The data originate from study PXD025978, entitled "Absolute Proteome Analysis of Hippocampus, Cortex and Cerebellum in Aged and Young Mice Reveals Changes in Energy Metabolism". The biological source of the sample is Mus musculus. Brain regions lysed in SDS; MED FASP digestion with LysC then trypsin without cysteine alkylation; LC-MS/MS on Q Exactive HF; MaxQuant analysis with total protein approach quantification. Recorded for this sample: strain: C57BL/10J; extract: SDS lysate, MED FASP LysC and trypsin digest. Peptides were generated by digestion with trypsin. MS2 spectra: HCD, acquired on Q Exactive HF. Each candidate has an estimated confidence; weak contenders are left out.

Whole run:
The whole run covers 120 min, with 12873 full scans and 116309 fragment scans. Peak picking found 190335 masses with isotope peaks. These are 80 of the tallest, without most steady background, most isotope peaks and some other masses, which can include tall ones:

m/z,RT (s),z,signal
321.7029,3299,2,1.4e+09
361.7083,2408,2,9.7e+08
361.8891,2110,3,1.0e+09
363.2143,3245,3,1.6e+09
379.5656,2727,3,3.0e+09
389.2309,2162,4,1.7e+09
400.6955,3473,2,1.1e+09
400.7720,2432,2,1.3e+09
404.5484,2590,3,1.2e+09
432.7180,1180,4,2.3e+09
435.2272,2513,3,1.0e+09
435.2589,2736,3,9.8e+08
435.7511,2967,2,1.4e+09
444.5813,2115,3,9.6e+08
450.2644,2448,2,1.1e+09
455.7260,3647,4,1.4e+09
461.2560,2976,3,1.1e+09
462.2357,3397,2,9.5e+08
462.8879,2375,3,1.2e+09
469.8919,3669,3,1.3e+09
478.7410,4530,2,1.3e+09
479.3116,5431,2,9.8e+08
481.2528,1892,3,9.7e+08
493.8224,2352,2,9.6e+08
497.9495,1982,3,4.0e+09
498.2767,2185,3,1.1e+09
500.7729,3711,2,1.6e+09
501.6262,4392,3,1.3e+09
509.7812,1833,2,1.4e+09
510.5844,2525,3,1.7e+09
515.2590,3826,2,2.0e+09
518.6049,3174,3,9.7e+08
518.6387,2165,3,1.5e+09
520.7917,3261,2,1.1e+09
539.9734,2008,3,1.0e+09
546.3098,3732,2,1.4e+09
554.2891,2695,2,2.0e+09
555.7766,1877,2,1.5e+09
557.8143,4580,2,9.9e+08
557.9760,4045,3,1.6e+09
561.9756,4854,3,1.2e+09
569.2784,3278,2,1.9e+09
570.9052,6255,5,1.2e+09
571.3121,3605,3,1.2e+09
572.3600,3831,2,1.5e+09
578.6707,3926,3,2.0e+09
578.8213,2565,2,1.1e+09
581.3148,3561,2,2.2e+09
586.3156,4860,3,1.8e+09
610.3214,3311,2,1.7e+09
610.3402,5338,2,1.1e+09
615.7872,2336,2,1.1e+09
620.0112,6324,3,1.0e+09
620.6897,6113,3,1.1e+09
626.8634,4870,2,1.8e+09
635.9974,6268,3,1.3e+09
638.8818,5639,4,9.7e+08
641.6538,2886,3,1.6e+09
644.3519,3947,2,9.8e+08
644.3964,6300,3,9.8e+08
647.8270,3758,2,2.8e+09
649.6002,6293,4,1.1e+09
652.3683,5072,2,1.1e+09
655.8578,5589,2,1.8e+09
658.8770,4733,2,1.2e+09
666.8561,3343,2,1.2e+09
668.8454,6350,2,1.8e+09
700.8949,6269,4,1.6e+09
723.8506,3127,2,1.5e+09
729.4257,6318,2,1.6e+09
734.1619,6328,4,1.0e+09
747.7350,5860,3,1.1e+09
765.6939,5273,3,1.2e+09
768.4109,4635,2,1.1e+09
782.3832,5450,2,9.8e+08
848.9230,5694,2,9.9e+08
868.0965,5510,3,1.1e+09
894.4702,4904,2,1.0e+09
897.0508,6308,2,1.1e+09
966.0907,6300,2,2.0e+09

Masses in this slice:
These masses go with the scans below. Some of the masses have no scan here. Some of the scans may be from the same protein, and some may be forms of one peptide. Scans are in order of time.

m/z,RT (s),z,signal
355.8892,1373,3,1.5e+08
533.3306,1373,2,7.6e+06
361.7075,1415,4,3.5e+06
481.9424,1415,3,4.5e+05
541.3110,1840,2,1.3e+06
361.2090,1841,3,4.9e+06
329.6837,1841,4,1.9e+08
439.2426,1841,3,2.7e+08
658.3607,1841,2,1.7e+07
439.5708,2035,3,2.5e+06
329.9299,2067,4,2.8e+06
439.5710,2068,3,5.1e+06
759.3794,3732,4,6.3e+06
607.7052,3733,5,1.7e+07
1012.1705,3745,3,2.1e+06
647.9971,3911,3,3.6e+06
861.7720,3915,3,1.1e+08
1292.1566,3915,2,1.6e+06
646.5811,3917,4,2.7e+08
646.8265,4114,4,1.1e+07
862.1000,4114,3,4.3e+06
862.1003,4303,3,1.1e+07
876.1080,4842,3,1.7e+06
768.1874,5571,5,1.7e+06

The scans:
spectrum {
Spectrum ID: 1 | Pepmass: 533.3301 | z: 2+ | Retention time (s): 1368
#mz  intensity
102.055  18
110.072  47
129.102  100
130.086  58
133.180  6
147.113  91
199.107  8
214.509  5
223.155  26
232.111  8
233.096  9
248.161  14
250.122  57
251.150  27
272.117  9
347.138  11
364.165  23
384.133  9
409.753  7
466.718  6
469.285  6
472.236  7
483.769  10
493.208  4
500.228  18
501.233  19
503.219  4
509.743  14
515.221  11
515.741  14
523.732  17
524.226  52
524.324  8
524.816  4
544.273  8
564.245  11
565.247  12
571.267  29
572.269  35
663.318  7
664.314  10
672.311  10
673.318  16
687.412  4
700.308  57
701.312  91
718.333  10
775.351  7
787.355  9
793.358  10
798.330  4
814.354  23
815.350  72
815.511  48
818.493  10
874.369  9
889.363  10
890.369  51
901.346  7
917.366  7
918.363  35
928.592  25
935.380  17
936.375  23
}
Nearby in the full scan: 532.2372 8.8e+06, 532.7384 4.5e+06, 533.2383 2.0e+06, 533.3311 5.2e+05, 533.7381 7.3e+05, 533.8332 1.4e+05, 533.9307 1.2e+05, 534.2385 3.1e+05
Interpretation: HLGGRAIITK
P(correct): 90%
Peaks accounted for: 129.102 is y1-H2O | 147.113 is y1 | 130.086 is y1-NH3 | 815.511 is y8 | 110.072 is immonium H | 251.150 is b2 | 223.155 is a2 | 928.592 is y9 | 248.161 is y2 | 818.493 is b8 | 524.324 is p-H2O^2 | 409.753 is b8^2 | 524.816 is p-NH3^2

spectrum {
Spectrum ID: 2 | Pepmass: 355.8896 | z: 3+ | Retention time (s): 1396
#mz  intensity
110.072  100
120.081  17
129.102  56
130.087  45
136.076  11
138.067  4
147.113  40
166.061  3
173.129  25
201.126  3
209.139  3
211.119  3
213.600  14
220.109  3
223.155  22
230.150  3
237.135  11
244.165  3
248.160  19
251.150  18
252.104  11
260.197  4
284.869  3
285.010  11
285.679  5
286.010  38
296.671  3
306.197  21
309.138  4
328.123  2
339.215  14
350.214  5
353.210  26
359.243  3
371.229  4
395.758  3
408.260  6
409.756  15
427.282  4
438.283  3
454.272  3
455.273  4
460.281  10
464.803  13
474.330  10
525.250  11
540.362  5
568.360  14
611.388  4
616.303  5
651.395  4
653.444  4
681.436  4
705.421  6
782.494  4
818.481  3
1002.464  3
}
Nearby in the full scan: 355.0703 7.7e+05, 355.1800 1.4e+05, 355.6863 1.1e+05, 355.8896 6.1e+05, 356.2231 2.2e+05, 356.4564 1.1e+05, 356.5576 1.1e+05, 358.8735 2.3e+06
Same neutral mass as scan 1, at another charge and at about the same time. Recurring here: scan 1's b2, b8^2, y1 and y2.
Interpretation: HLGGRAIITK
P(correct): 99%
Peaks accounted for: 110.072 is immonium H | 129.102 is y1-H2O | 130.087 is y1-NH3 | 147.113 is y1 | 353.210 is b7^2 | 223.155 is a2 | 248.160 is y2 | 251.150 is b2 | 409.756 is b8^2 | 464.803 is y9^2 | 474.330 is y4 | 460.281 is b9^2 | 408.260 is y8^2 | 705.421 is b7 | 350.214 is p-NH3^3 | 371.229 is y7-NH3^2 | 296.671 is b6^2 | 230.150 is y2-H2O

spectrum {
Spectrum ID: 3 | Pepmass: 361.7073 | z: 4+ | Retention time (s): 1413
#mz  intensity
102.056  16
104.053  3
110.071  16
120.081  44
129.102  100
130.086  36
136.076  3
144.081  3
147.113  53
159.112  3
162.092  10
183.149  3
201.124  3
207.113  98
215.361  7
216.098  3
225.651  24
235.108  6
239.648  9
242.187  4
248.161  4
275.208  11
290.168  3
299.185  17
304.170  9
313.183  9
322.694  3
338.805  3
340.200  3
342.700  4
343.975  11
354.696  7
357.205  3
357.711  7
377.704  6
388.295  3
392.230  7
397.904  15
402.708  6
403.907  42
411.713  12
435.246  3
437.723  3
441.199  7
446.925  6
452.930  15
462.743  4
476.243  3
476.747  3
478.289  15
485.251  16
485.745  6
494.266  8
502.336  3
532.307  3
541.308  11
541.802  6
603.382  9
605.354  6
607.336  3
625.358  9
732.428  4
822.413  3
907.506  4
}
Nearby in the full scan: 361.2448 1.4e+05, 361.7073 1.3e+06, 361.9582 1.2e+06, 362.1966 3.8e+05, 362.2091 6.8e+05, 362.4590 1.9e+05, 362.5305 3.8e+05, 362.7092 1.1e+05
Interpretation: SFARIHETNLKK
P(correct): 99%
Peaks accounted for: 129.102 is y1-H2O | 207.113 is a2 | 147.113 is y1 | 120.081 is immonium F | 403.907 is y10^3 | 130.086 is y1-NH3 | 102.056 is immonium E | 110.071 is immonium H | 452.930 is y11^3 | 478.289 is int(ARIH) | 275.208 is y2 | 603.382 is y5 | 357.711 is y6-H2O^2 | 605.354 is y10^2 | 235.108 is b2 | 242.187 is int(LK) | 732.428 is y6 | 462.743 is b8-H2O^2 | 357.205 is p-H2O^4 | 435.246 is y7^2 | 388.295 is y3 | 502.336 is y4 | 216.098 is int(TN)

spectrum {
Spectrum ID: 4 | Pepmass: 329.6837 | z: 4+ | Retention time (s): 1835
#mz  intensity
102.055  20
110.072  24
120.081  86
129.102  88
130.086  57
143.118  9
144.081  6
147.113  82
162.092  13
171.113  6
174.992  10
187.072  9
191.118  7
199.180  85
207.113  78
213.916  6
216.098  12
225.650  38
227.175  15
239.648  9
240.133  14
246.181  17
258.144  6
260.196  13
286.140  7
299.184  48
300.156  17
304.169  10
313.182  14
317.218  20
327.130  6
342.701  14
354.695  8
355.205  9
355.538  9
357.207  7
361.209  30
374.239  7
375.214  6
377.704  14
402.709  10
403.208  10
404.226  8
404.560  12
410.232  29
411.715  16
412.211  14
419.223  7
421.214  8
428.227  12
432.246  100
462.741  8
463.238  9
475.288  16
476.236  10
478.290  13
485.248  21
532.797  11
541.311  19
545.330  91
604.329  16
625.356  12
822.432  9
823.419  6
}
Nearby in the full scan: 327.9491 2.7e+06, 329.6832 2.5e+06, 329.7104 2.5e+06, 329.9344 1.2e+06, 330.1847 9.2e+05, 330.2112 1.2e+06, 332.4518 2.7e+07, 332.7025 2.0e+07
Against scan 3, the neutral mass is about 128.09 Da lighter. The peaks in common include scan 3's y1. Shifted by that mass, divided by the ion's charge: scan 3's y3 to 260.196 (y2 here), y4 to 374.239 (y3 here), y5 to 475.288 (y4 here), y6 to 604.329 (y5 here), y10^2 to 541.311 (y9^2 here).
Interpretation: SFARIHETNLK
P(correct): 99%
Peaks accounted for: 129.102 is y1-H2O | 120.081 is immonium F | 147.113 is y1 | 207.113 is a2 | 130.086 is y1-NH3 | 361.209 is y9^3 | 410.232 is y10^3 | 110.072 is immonium H | 102.055 is immonium E | 541.311 is y9^2 | 475.288 is y4 | 604.329 is y5 | 412.211 is b7-H2O^2 | 260.196 is y2 | 478.290 is int(ARIH) | 532.797 is y9-NH3^2 | 421.214 is b7^2 | 462.741 is b8-H2O^2 | 374.239 is y3 | 419.223 is y7-NH3^2 | 357.207 is y3-NH3 | 375.214 is int(FAR) | 823.419 is b7-H2O

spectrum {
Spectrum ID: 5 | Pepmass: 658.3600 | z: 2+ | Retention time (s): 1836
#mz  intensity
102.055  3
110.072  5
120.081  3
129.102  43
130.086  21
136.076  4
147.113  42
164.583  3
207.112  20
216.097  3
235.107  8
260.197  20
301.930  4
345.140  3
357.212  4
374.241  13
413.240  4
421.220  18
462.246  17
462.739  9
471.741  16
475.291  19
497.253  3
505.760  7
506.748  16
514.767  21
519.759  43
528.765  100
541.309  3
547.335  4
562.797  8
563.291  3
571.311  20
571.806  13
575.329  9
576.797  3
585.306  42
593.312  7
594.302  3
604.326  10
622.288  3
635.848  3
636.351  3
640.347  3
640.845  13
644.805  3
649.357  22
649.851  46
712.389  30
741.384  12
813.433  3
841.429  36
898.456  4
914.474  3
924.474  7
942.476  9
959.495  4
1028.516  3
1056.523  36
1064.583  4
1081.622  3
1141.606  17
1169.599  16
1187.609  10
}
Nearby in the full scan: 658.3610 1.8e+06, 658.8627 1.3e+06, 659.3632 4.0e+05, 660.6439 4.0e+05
The same neutral mass as scan 4, in a different charge state and at about the same time. Recurring here: that scan's b7^2, y1, y2, y3, y4, y5 and y9^2.
Interpretation: SFARIHETNLK
P(correct): 99%
Peaks accounted for: 528.765 is b9^2 | 649.851 is p-NH3^2 | 519.759 is b9-H2O^2 | 129.102 is y1-H2O | 147.113 is y1 | 585.306 is b10^2 | 1056.523 is b9 | 841.429 is b7 | 712.389 is b6 | 649.357 is p-H2O^2 | 130.086 is y1-NH3 | 207.112 is a2 | 260.197 is y2 | 475.291 is y4 | 421.220 is b7^2 | 462.246 is b4 | 1141.606 is a10 | 471.741 is b8^2 | 1169.599 is b10 | 374.241 is y3 | 741.384 is y6 | 604.326 is y5 | 575.329 is b5 | 942.476 is b8 | 462.739 is b8-H2O^2 | 235.107 is b2 | 924.474 is b8-H2O | 110.072 is immonium H | 547.335 is a5 | 1064.583 is y9-NH3 | 357.212 is y3-NH3 | 102.055 is immonium E | 813.433 is a7 | 576.797 is b10-NH3^2 | 345.140 is int(ETN) | 120.081 is immonium F | 541.309 is y9^2 | 1081.622 is y9 | 216.097 is int(TN)

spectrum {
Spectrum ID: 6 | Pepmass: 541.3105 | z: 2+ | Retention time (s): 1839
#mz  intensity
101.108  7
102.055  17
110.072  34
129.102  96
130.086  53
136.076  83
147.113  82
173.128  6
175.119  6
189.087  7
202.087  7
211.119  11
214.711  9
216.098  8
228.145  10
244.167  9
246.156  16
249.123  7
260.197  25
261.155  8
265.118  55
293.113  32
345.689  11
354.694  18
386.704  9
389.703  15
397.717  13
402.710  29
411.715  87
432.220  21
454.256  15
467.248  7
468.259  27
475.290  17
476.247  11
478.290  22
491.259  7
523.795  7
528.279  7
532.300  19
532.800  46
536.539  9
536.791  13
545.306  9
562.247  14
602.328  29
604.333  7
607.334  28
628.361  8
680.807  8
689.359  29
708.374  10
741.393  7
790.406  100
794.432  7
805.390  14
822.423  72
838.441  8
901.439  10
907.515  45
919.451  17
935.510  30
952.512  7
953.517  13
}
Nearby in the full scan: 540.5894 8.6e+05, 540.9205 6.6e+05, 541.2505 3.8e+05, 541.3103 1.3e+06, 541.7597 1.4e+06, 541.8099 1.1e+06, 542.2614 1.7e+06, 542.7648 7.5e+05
Relative to scan 5, the neutral mass is about 234.10 Da lighter. The two peak together, so the shorter may have broken off the longer in the ion source. The peaks in common include scan 5's y1, y2, y4, y5 and y6. Shifted by that mass, divided by the ion's charge: scan 5's b4 to 228.145 (b2 here), b6 to 478.290 (b4 here), b7 to 607.334 (b5 here), b8 to 708.374 (b6 here), b8^2 to 354.694 (b6^2 here).
Interpretation: ARIHETNLK
P(correct): 99%
Peaks accounted for: 129.102 is y1-H2O | 411.715 is b7^2 | 147.113 is y1 | 822.423 is b7 | 130.086 is y1-NH3 | 532.800 is p-NH3^2 | 907.515 is a8 | 110.072 is immonium H | 935.510 is b8 | 402.710 is b7-H2O^2 | 607.334 is b5 | 468.259 is b8^2 | 260.197 is y2 | 478.290 is b4 | 532.300 is p-H2O^2 | 354.694 is b6^2 | 102.055 is immonium E | 475.290 is y4 | 805.390 is b7-NH3 | 211.119 is b2-NH3 | 345.689 is b6-H2O^2 | 708.374 is b6 | 228.145 is b2 | 216.098 is int(TN) | 604.333 is y5 | 741.393 is y6 | 794.432 is a7 | 101.108 is immonium K

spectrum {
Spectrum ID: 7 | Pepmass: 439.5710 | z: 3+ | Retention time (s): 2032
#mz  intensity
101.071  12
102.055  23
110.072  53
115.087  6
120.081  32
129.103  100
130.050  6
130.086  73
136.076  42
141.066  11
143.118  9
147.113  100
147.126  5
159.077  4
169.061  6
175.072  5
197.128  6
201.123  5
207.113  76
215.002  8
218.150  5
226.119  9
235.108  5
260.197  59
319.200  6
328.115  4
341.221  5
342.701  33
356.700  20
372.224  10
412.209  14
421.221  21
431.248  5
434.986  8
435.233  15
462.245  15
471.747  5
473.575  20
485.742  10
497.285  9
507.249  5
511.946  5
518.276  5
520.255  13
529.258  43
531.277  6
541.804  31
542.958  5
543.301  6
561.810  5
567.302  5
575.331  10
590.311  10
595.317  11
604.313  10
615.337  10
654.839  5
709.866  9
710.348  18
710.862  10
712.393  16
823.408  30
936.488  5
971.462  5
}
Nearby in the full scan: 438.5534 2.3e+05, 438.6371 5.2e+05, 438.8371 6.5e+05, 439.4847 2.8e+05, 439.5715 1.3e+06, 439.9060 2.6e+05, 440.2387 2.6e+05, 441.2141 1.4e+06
Relative to scan 4, this peptide measures about 0.99 Da heavier. Recurring here: that scan's b7^2, y1 and y2. Shifted by that mass, divided by the ion's charge: that scan's y9^2 to 541.804.
Interpretation: SFARIHETN(deam)LK
P(correct): 99%
Peaks accounted for: 129.103 is y1-H2O | 147.113 is y1 | 207.113 is a2 | 130.086 is y1-NH3 | 260.197 is y2 | 110.072 is immonium H | 529.258 is b9^2 | 120.081 is immonium F | 541.804 is y9^2 | 102.055 is immonium E | 421.221 is b7^2 | 356.700 is b6^2 | 712.393 is b6 | 462.245 is b4 | 412.209 is b7-H2O^2 | 520.255 is b9-H2O^2 | 615.337 is y10^2 | 575.331 is b5 | 497.285 is y8-H2O^2 | 471.747 is b8^2 | 235.108 is b2

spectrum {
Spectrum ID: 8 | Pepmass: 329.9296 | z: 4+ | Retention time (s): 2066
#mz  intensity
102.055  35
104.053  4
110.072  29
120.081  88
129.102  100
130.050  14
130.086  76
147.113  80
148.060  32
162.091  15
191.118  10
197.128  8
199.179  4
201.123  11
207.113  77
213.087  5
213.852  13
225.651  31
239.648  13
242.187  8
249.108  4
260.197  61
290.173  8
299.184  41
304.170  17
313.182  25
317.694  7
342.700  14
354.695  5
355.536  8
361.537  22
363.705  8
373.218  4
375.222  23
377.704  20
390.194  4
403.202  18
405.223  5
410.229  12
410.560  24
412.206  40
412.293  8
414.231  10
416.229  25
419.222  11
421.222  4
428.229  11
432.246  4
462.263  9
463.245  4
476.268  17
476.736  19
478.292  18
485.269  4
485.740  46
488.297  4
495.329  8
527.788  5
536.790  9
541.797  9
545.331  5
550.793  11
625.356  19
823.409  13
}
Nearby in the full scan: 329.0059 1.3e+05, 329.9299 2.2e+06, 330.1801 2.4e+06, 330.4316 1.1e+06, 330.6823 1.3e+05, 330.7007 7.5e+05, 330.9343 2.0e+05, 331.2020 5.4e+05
The same neutral mass as scan 7, in a different charge state. Shared peaks include scan 7's b7^2, y1, y2 and y9^2.
Interpretation: SFARIHETN(deam)LK
P(correct): 99%
Peaks accounted for: 129.102 is y1-H2O | 120.081 is immonium F | 147.113 is y1 | 207.113 is a2 | 130.086 is y1-NH3 | 260.197 is y2 | 412.206 is b7-H2O^2 | 102.055 is immonium E | 110.072 is immonium H | 410.560 is y10^3 | 375.222 is y3 | 361.537 is y9^3 | 478.292 is int(ARIH) | 476.268 is y4 | 823.409 is b7-H2O | 428.229 is y7^2 | 419.222 is y7-H2O^2 | 541.797 is y9^2 | 242.187 is y2-H2O | 488.297 is int(FARI) | 421.222 is b7^2

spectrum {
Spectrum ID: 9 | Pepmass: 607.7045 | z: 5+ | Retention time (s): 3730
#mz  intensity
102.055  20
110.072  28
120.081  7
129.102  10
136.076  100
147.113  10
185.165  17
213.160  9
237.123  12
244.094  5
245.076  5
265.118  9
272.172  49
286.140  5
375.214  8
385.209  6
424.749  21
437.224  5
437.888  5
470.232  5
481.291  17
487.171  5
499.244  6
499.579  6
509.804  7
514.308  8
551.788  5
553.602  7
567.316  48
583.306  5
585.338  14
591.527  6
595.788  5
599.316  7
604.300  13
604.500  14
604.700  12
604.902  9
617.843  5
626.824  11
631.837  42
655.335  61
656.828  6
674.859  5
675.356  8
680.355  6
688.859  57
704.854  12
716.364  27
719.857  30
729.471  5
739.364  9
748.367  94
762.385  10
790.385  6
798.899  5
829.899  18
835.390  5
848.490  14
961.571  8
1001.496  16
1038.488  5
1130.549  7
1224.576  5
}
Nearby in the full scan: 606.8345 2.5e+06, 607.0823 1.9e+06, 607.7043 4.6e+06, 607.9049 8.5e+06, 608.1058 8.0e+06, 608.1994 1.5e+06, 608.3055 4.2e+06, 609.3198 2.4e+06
Interpretation: HGIRWVVIGDENYGEGSSREHAALEPR
P(correct): 99%
Peaks accounted for: 136.076 is immonium Y | 748.367 is y14^2 | 655.335 is y12^2 | 688.859 is b12^2 | 272.172 is y2 | 567.316 is b10^2 | 631.837 is b11^2 | 719.857 is y13^2 | 110.072 is immonium H | 424.749 is b7^2 | 102.055 is immonium E | 829.899 is y15^2 | 185.165 is int(VI-CO) | 481.291 is b8^2 | 848.490 is b7 | 585.338 is y5 | 604.500 is p-NH3^5 13C | 604.300 is p-NH3^5 | 604.700 is p-NH3^5 13C2 | 626.824 is y11^2 | 604.902 is p-NH3^5 13C3 | 213.160 is int(VI) | 739.364 is y14-H2O^2 | 375.214 is b6^2 | 961.571 is b8 | 509.804 is b9^2 | 553.602 is y15^3 | 499.579 is y14^3 13C | 790.385 is b14-NH3^2 | 499.244 is y14^3 | 385.209 is int(VIGD) | 437.224 is y12^3 | 286.140 is int(IGD) | 798.899 is b14^2 | 245.076 is int(DE) | 583.306 is y10^2 | 244.094 is int(EN)

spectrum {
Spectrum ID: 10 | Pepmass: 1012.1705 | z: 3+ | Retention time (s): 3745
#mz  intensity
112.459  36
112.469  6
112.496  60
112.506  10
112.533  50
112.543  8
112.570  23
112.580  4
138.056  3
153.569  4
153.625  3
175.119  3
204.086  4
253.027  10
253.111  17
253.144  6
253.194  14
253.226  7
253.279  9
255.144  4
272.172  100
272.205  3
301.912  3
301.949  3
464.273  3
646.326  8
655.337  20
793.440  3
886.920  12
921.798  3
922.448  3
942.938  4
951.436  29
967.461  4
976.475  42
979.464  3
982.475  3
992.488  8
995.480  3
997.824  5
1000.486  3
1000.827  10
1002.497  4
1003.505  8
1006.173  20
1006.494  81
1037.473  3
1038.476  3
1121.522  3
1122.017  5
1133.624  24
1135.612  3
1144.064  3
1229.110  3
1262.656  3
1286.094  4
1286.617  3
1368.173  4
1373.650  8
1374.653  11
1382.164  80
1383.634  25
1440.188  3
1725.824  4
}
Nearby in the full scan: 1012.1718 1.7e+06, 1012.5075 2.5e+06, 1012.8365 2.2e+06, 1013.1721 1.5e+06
Interpretation: HGIRWVVIGDENYGEGSSREHAALEPR
P(correct): 90%
Peaks accounted for: 272.172 is y2 | 1006.494 is p-NH3^3 | 1382.164 is b25^2 | 951.436 is y17^2 | 1133.624 is b10 | 1006.173 is p-H2O^3 | 655.337 is y12^2 | 886.920 is y16^2 | 1373.650 is b25-NH3^2 | 646.326 is y12-H2O^2 | 1122.017 is b20^2 13C | 942.938 is y17-NH3^2 | 1725.824 is b15 | 255.144 is y2-NH3 | 1286.094 is y23^2 | 464.273 is b4 | 1440.188 is y26-H2O^2 | 175.119 is y1 | 793.440 is y7 | 1262.656 is b11 | 1037.473 is y19^2 | 1121.522 is b20^2

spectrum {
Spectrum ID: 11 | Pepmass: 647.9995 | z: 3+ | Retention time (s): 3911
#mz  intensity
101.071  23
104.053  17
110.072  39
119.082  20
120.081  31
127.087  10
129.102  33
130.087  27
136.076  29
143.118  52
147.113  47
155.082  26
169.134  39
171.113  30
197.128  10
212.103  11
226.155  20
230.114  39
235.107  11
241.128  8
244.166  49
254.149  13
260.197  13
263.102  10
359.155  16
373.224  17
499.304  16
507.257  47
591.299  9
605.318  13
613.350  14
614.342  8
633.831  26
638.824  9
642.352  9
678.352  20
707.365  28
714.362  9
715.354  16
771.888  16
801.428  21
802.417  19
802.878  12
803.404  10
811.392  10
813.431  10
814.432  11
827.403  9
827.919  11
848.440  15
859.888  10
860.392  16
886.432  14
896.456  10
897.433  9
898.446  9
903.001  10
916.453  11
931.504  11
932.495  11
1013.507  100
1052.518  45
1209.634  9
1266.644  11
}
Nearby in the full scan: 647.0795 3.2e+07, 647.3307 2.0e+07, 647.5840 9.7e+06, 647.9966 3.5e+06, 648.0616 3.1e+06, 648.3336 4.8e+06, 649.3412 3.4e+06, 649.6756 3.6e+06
Interpretation: AVTQEFGPVPDTARYYK
P(correct): 99%
Peaks accounted for: 1013.507 is y8 | 143.118 is a2 | 244.166 is a3 | 147.113 is y1 | 507.257 is y8^2 | 230.114 is int(TQ) | 169.134 is int(PV-CO) | 129.102 is y1-H2O | 120.081 is immonium F | 171.113 is b2 | 136.076 is immonium Y | 707.365 is y12^2 | 130.087 is y1-NH3 | 633.831 is y11^2 | 155.082 is int(GP) | 101.071 is immonium Q | 801.428 is y6 | 359.155 is int(TQE) | 771.888 is y13^2 | 715.354 is b7-H2O | 886.432 is y15^2 | 254.149 is b3-H2O | 605.318 is y10^2 | 1266.644 is y11 | 916.453 is y7 | 212.103 is int(TQ-H2O) | 197.128 is int(PV) | 127.087 is int(GP-CO) | 591.299 is y15^3 | 827.403 is y14-NH3^2 | 898.446 is b16^2 | 1209.634 is y10

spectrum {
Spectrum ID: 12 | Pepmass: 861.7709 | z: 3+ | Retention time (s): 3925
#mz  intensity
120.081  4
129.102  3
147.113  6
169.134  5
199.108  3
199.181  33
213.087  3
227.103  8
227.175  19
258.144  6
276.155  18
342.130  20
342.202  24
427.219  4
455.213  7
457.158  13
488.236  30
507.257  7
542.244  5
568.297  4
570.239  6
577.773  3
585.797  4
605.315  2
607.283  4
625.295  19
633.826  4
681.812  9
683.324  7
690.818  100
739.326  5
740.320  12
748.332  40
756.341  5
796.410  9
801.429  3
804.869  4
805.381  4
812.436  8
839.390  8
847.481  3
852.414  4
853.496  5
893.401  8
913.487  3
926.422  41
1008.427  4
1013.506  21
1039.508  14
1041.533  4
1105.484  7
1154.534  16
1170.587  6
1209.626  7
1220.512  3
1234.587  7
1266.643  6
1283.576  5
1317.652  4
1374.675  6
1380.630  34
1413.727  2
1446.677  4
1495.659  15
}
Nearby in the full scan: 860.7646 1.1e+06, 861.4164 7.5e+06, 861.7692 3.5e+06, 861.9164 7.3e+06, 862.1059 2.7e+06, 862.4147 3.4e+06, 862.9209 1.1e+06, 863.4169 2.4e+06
Relative to scan 11, this peptide measures about 641.31 Da heavier. The peaks in common include scan 11's y1, y6, y8, y8^2, y10, y10^2, y11 and y11^2. Shifted by that mass: scan 11's b2 to 812.436 (b8 here).
Interpretation: ANSVRNAVTQEFGPVPDTARYYK
P(correct): 90%
Peaks accounted for: 1013.506 is y8 | 812.436 is b8 | 507.257 is y8^2 | 1209.626 is y10 | 1266.643 is y11 | 1374.675 is b13 | 147.113 is y1 | 1170.587 is b11 | 1317.652 is b12 | 585.797 is b11^2 | 120.081 is immonium F | 633.826 is y11^2 | 1041.533 is b10 | 801.429 is y6 | 129.102 is y1-H2O | 913.487 is b9 | 605.315 is y10^2 | 1413.727 is y12
Another precursor seems to contribute: LLDPEDISVDHPDEK [z=2] - 227.175 is b2 | 276.155 is y2 | 342.202 is b3 | 488.236 is y4 | 568.297 is b5 | 625.295 is y5 | 683.324 is b6 | 740.320 is y6 | 796.410 is b7 | 839.390 is y7 | 926.422 is y8 | 1039.508 is y9 | 1154.534 is y10 | 1234.587 is b11 | 1283.576 is y11 | 1380.630 is y12 | 1446.677 is b13 | 1495.659 is y13

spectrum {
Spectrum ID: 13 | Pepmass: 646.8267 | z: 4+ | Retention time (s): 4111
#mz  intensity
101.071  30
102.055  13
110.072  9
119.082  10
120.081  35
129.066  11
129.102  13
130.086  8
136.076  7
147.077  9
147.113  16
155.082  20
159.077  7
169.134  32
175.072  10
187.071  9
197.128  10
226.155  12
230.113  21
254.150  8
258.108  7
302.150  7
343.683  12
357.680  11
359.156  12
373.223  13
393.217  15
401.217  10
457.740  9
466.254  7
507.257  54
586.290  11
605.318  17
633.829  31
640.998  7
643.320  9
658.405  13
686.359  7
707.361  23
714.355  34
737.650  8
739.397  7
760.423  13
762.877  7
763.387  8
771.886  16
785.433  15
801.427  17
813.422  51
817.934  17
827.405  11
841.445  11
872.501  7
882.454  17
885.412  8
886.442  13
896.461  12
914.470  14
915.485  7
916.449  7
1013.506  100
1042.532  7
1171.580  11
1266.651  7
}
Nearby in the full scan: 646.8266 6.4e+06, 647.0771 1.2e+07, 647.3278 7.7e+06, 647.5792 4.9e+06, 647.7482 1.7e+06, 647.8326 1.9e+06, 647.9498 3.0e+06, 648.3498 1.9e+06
Relative to scan 12, this peptide measures about 0.99 Da heavier. Shared peaks include scan 12's y1, y6, y8, y8^2, y10^2, y11 and y11^2. Moved by the same mass, divided by the ion's charge: that scan's b8 to 813.422, b9 to 914.470, b10 to 1042.532, b11 to 1171.580, b11^2 to 586.290.
Interpretation: AN(deam)SVRNAVTQEFGPVPDTARYYK
P(correct): 95%
Peaks accounted for: 1013.506 is y8 | 507.257 is y8^2 | 813.422 is b8 | 120.081 is immonium F | 714.355 is b7 | 169.134 is int(PV-CO) | 633.829 is y11^2 | 101.071 is immonium Q | 707.361 is y12^2 | 230.113 is int(TQ) | 155.082 is int(GP) | 605.318 is y10^2 | 801.427 is y6 | 147.113 is y1 | 771.886 is y13^2 | 785.433 is a8 | 914.470 is b9 | 129.102 is y1-H2O | 102.055 is immonium E | 886.442 is y15^2 | 359.156 is int(TQE) | 896.461 is b9-H2O | 1171.580 is b11 | 357.680 is b7^2 | 586.290 is b11^2 | 827.405 is y14-NH3^2 | 401.217 is y6^2 | 197.128 is int(PV) | 147.077 is y2-NH3^2 | 187.071 is b2 | 643.320 is b6 | 457.740 is b9^2 | 130.086 is y1-NH3 | 254.150 is int(GPV) | 686.359 is a7 | 1266.651 is y11 | 258.108 is int(QE) | 159.077 is a2 | 1042.532 is b10 | 136.076 is immonium Y | 762.877 is y13-H2O^2 | 916.449 is y7 | 302.150 is int(FGP)

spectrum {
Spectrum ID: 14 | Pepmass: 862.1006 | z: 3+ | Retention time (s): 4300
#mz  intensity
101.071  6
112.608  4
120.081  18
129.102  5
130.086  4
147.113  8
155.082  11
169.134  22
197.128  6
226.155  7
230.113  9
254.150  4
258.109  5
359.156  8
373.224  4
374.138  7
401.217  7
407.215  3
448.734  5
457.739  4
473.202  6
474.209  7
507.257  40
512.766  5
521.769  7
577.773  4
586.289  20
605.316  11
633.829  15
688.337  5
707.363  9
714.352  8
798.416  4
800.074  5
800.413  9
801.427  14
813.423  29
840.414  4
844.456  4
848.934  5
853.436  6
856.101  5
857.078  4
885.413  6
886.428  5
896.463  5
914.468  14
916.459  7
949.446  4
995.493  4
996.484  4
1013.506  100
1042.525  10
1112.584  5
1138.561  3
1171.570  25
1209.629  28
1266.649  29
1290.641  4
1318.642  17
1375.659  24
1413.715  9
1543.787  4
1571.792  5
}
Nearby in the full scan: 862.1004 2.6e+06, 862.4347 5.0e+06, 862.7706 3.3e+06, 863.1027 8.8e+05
The same neutral mass as scan 13, at another charge, but 3 min later. The peaks in common include that scan's y6^2, y7, y8, y8^2, y10^2, y11, y11^2 and y12^2.
Interpretation: AN(deam)SVRNAVTQEFGPVPDTARYYK
P(correct): 60%
Lower-ranked matches: ANSVRN(deam)AVTQEFGPVPDTARYYK (35%)
Fragments explained for the leading candidate: 1013.506 is y8 | 507.257 is y8^2 | 813.423 is b8 | 1266.649 is y11 | 1209.629 is y10 | 1171.570 is b11 | 1375.659 is b13 | 169.134 is int(PV-CO) | 586.289 is b11^2 | 120.081 is immonium F | 1318.642 is b12 | 633.829 is y11^2 | 801.427 is y6 | 914.468 is b9 | 605.316 is y10^2 | 155.082 is int(GP) | 1042.525 is b10 | 1413.715 is y12 | 800.413 is y21^3 13C | 707.363 is y12^2 | 230.113 is int(TQ) | 147.113 is y1 | 714.352 is b7 | 359.156 is int(TQE) | 401.217 is y6^2 | 521.769 is b10^2 | 916.459 is y7 | 101.071 is immonium Q | 197.128 is int(PV) | 1112.584 is y9 | 129.102 is y1-H2O | 258.109 is int(QE) | 688.337 is b13^2 | 856.101 is p-H2O^3 | 1571.792 is b15 | 800.074 is y21^3 | 512.766 is b10-H2O^2 | 448.734 is b9-H2O^2 | 896.463 is b9-H2O | 130.086 is y1-NH3 | 457.739 is b9^2 | 1543.787 is a15 | 577.773 is b11-NH3^2 | 254.150 is int(GPV) | 996.484 is y8-NH3 | 1290.641 is a12 | 995.493 is y8-H2O | 407.215 is b8^2

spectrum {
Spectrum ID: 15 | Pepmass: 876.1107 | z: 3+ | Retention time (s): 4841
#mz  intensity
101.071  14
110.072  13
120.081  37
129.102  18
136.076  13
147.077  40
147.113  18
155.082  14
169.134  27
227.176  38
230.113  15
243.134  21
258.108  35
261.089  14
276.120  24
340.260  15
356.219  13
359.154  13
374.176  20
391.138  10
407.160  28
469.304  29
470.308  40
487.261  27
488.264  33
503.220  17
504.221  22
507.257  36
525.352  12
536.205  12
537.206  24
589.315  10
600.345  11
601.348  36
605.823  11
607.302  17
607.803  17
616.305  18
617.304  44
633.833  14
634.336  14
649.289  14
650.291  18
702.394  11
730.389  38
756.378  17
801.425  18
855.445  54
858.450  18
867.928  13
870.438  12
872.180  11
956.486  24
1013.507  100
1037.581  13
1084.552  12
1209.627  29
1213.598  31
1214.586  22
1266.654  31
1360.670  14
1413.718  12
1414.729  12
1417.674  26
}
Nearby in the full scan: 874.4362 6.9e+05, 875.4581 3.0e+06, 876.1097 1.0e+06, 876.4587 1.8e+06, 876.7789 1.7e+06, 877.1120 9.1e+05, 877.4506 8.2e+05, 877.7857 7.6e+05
Interpretation: no peptide assigned

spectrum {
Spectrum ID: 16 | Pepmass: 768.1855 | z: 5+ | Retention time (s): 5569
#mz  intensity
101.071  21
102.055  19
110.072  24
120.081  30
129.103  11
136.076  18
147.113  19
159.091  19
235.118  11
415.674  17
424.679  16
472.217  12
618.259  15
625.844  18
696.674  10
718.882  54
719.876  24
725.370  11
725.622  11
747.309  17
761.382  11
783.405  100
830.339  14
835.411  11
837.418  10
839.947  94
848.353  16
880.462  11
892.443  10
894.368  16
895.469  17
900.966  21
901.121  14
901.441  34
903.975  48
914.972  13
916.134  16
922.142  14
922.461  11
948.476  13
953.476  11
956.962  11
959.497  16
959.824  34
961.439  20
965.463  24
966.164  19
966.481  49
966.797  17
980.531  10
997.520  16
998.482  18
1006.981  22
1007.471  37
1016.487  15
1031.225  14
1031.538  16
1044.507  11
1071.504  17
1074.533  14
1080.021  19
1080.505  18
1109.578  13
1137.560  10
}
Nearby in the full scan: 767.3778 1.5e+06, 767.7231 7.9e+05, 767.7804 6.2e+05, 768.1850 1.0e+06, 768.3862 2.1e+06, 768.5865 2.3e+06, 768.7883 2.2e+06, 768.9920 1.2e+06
Interpretation: HPN(-nh3)GTQETILLNHTFNETQIEWFRAGSALNRMK
P(correct): 30%
Lower-ranked matches: HPNGTQ(-nh3)ETILLNHTFNETQIEWFRAGSALNRMK (5%); something else (65%)
Fragments explained for the leading candidate: 783.405 is y13^2 | 839.947 is y14^2 | 718.882 is y12^2 | 903.975 is y15^2 | 1007.471 is b18-NH3^2 | 959.824 is y24^3 13C | 120.081 is immonium F | 110.072 is immonium H | 965.463 is b17^2 | 1006.981 is b18-H2O^2 | 101.071 is immonium Q | 961.439 is b9 | 159.091 is immonium W | 102.055 is immonium E | 147.113 is y1 | 1080.021 is b19^2 | 625.844 is y11^2 | 895.469 is y15-NH3^2 | 747.309 is b7 | 1071.504 is b19-NH3^2 | 415.674 is b8-H2O^2 | 848.353 is b8 | 959.497 is y24^3 | 424.679 is b8^2 | 618.259 is b6 | 1074.533 is b10 | 830.339 is b8-H2O | 472.217 is b9-H2O^2 | 761.382 is b14-H2O^2 | 835.411 is b15-NH3^2 | 235.118 is b2 | 129.103 is y1-H2O

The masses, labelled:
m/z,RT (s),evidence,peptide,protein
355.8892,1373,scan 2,HLGGRAIITK,Aco2
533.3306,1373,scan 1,HLGGRAIITK,Aco2
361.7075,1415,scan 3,SFARIHETNLKK,Aco2
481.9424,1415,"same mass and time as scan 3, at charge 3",SFARIHETNLKK,Aco2
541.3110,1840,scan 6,ARIHETNLK,Aco2
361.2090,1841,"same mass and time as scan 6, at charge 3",ARIHETNLK,Aco2
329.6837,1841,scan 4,SFARIHETNLK,Aco2
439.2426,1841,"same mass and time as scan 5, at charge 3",SFARIHETNLK,Aco2
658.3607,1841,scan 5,SFARIHETNLK,Aco2
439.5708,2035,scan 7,SFARIHETN(deam)LK,Aco2
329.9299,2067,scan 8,SFARIHETN(deam)LK,Aco2
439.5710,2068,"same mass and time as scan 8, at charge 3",SFARIHETN(deam)LK,Aco2
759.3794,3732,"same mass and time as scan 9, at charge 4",HGIRWVVIGDENYGEGSSREHAALEPR,Aco2
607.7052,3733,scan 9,HGIRWVVIGDENYGEGSSREHAALEPR,Aco2
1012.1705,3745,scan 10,HGIRWVVIGDENYGEGSSREHAALEPR,Aco2
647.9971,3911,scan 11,AVTQEFGPVPDTARYYK,Aco2
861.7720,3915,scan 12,ANSVRNAVTQEFGPVPDTARYYK,Aco2
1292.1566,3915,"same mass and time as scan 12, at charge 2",ANSVRNAVTQEFGPVPDTARYYK,Aco2
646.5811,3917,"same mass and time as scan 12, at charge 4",ANSVRNAVTQEFGPVPDTARYYK,Aco2
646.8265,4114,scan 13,AN(deam)SVRNAVTQEFGPVPDTARYYK,Aco2
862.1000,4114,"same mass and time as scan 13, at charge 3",AN(deam)SVRNAVTQEFGPVPDTARYYK,Aco2
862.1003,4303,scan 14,AN(deam)SVRNAVTQEFGPVPDTARYYK (site uncertain),Aco2
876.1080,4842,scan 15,no label,-
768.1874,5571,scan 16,HPN(-nh3)GTQETILLNHTFNETQIEWFRAGSALNRMK (only a guess),"Aco2, if the peptide is right"

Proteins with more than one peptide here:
- Scans 1, 2, 3, 4, 5, 6, 7, 8, 9, 10, 11, 12, 13 and 14: 7 peptides of Aconitate hydratase, mitochondrial (Aco2, Q99KI0). These scans cover residues 629-651 and 653-701 of its 780 residues. Scan 16 may belong here too.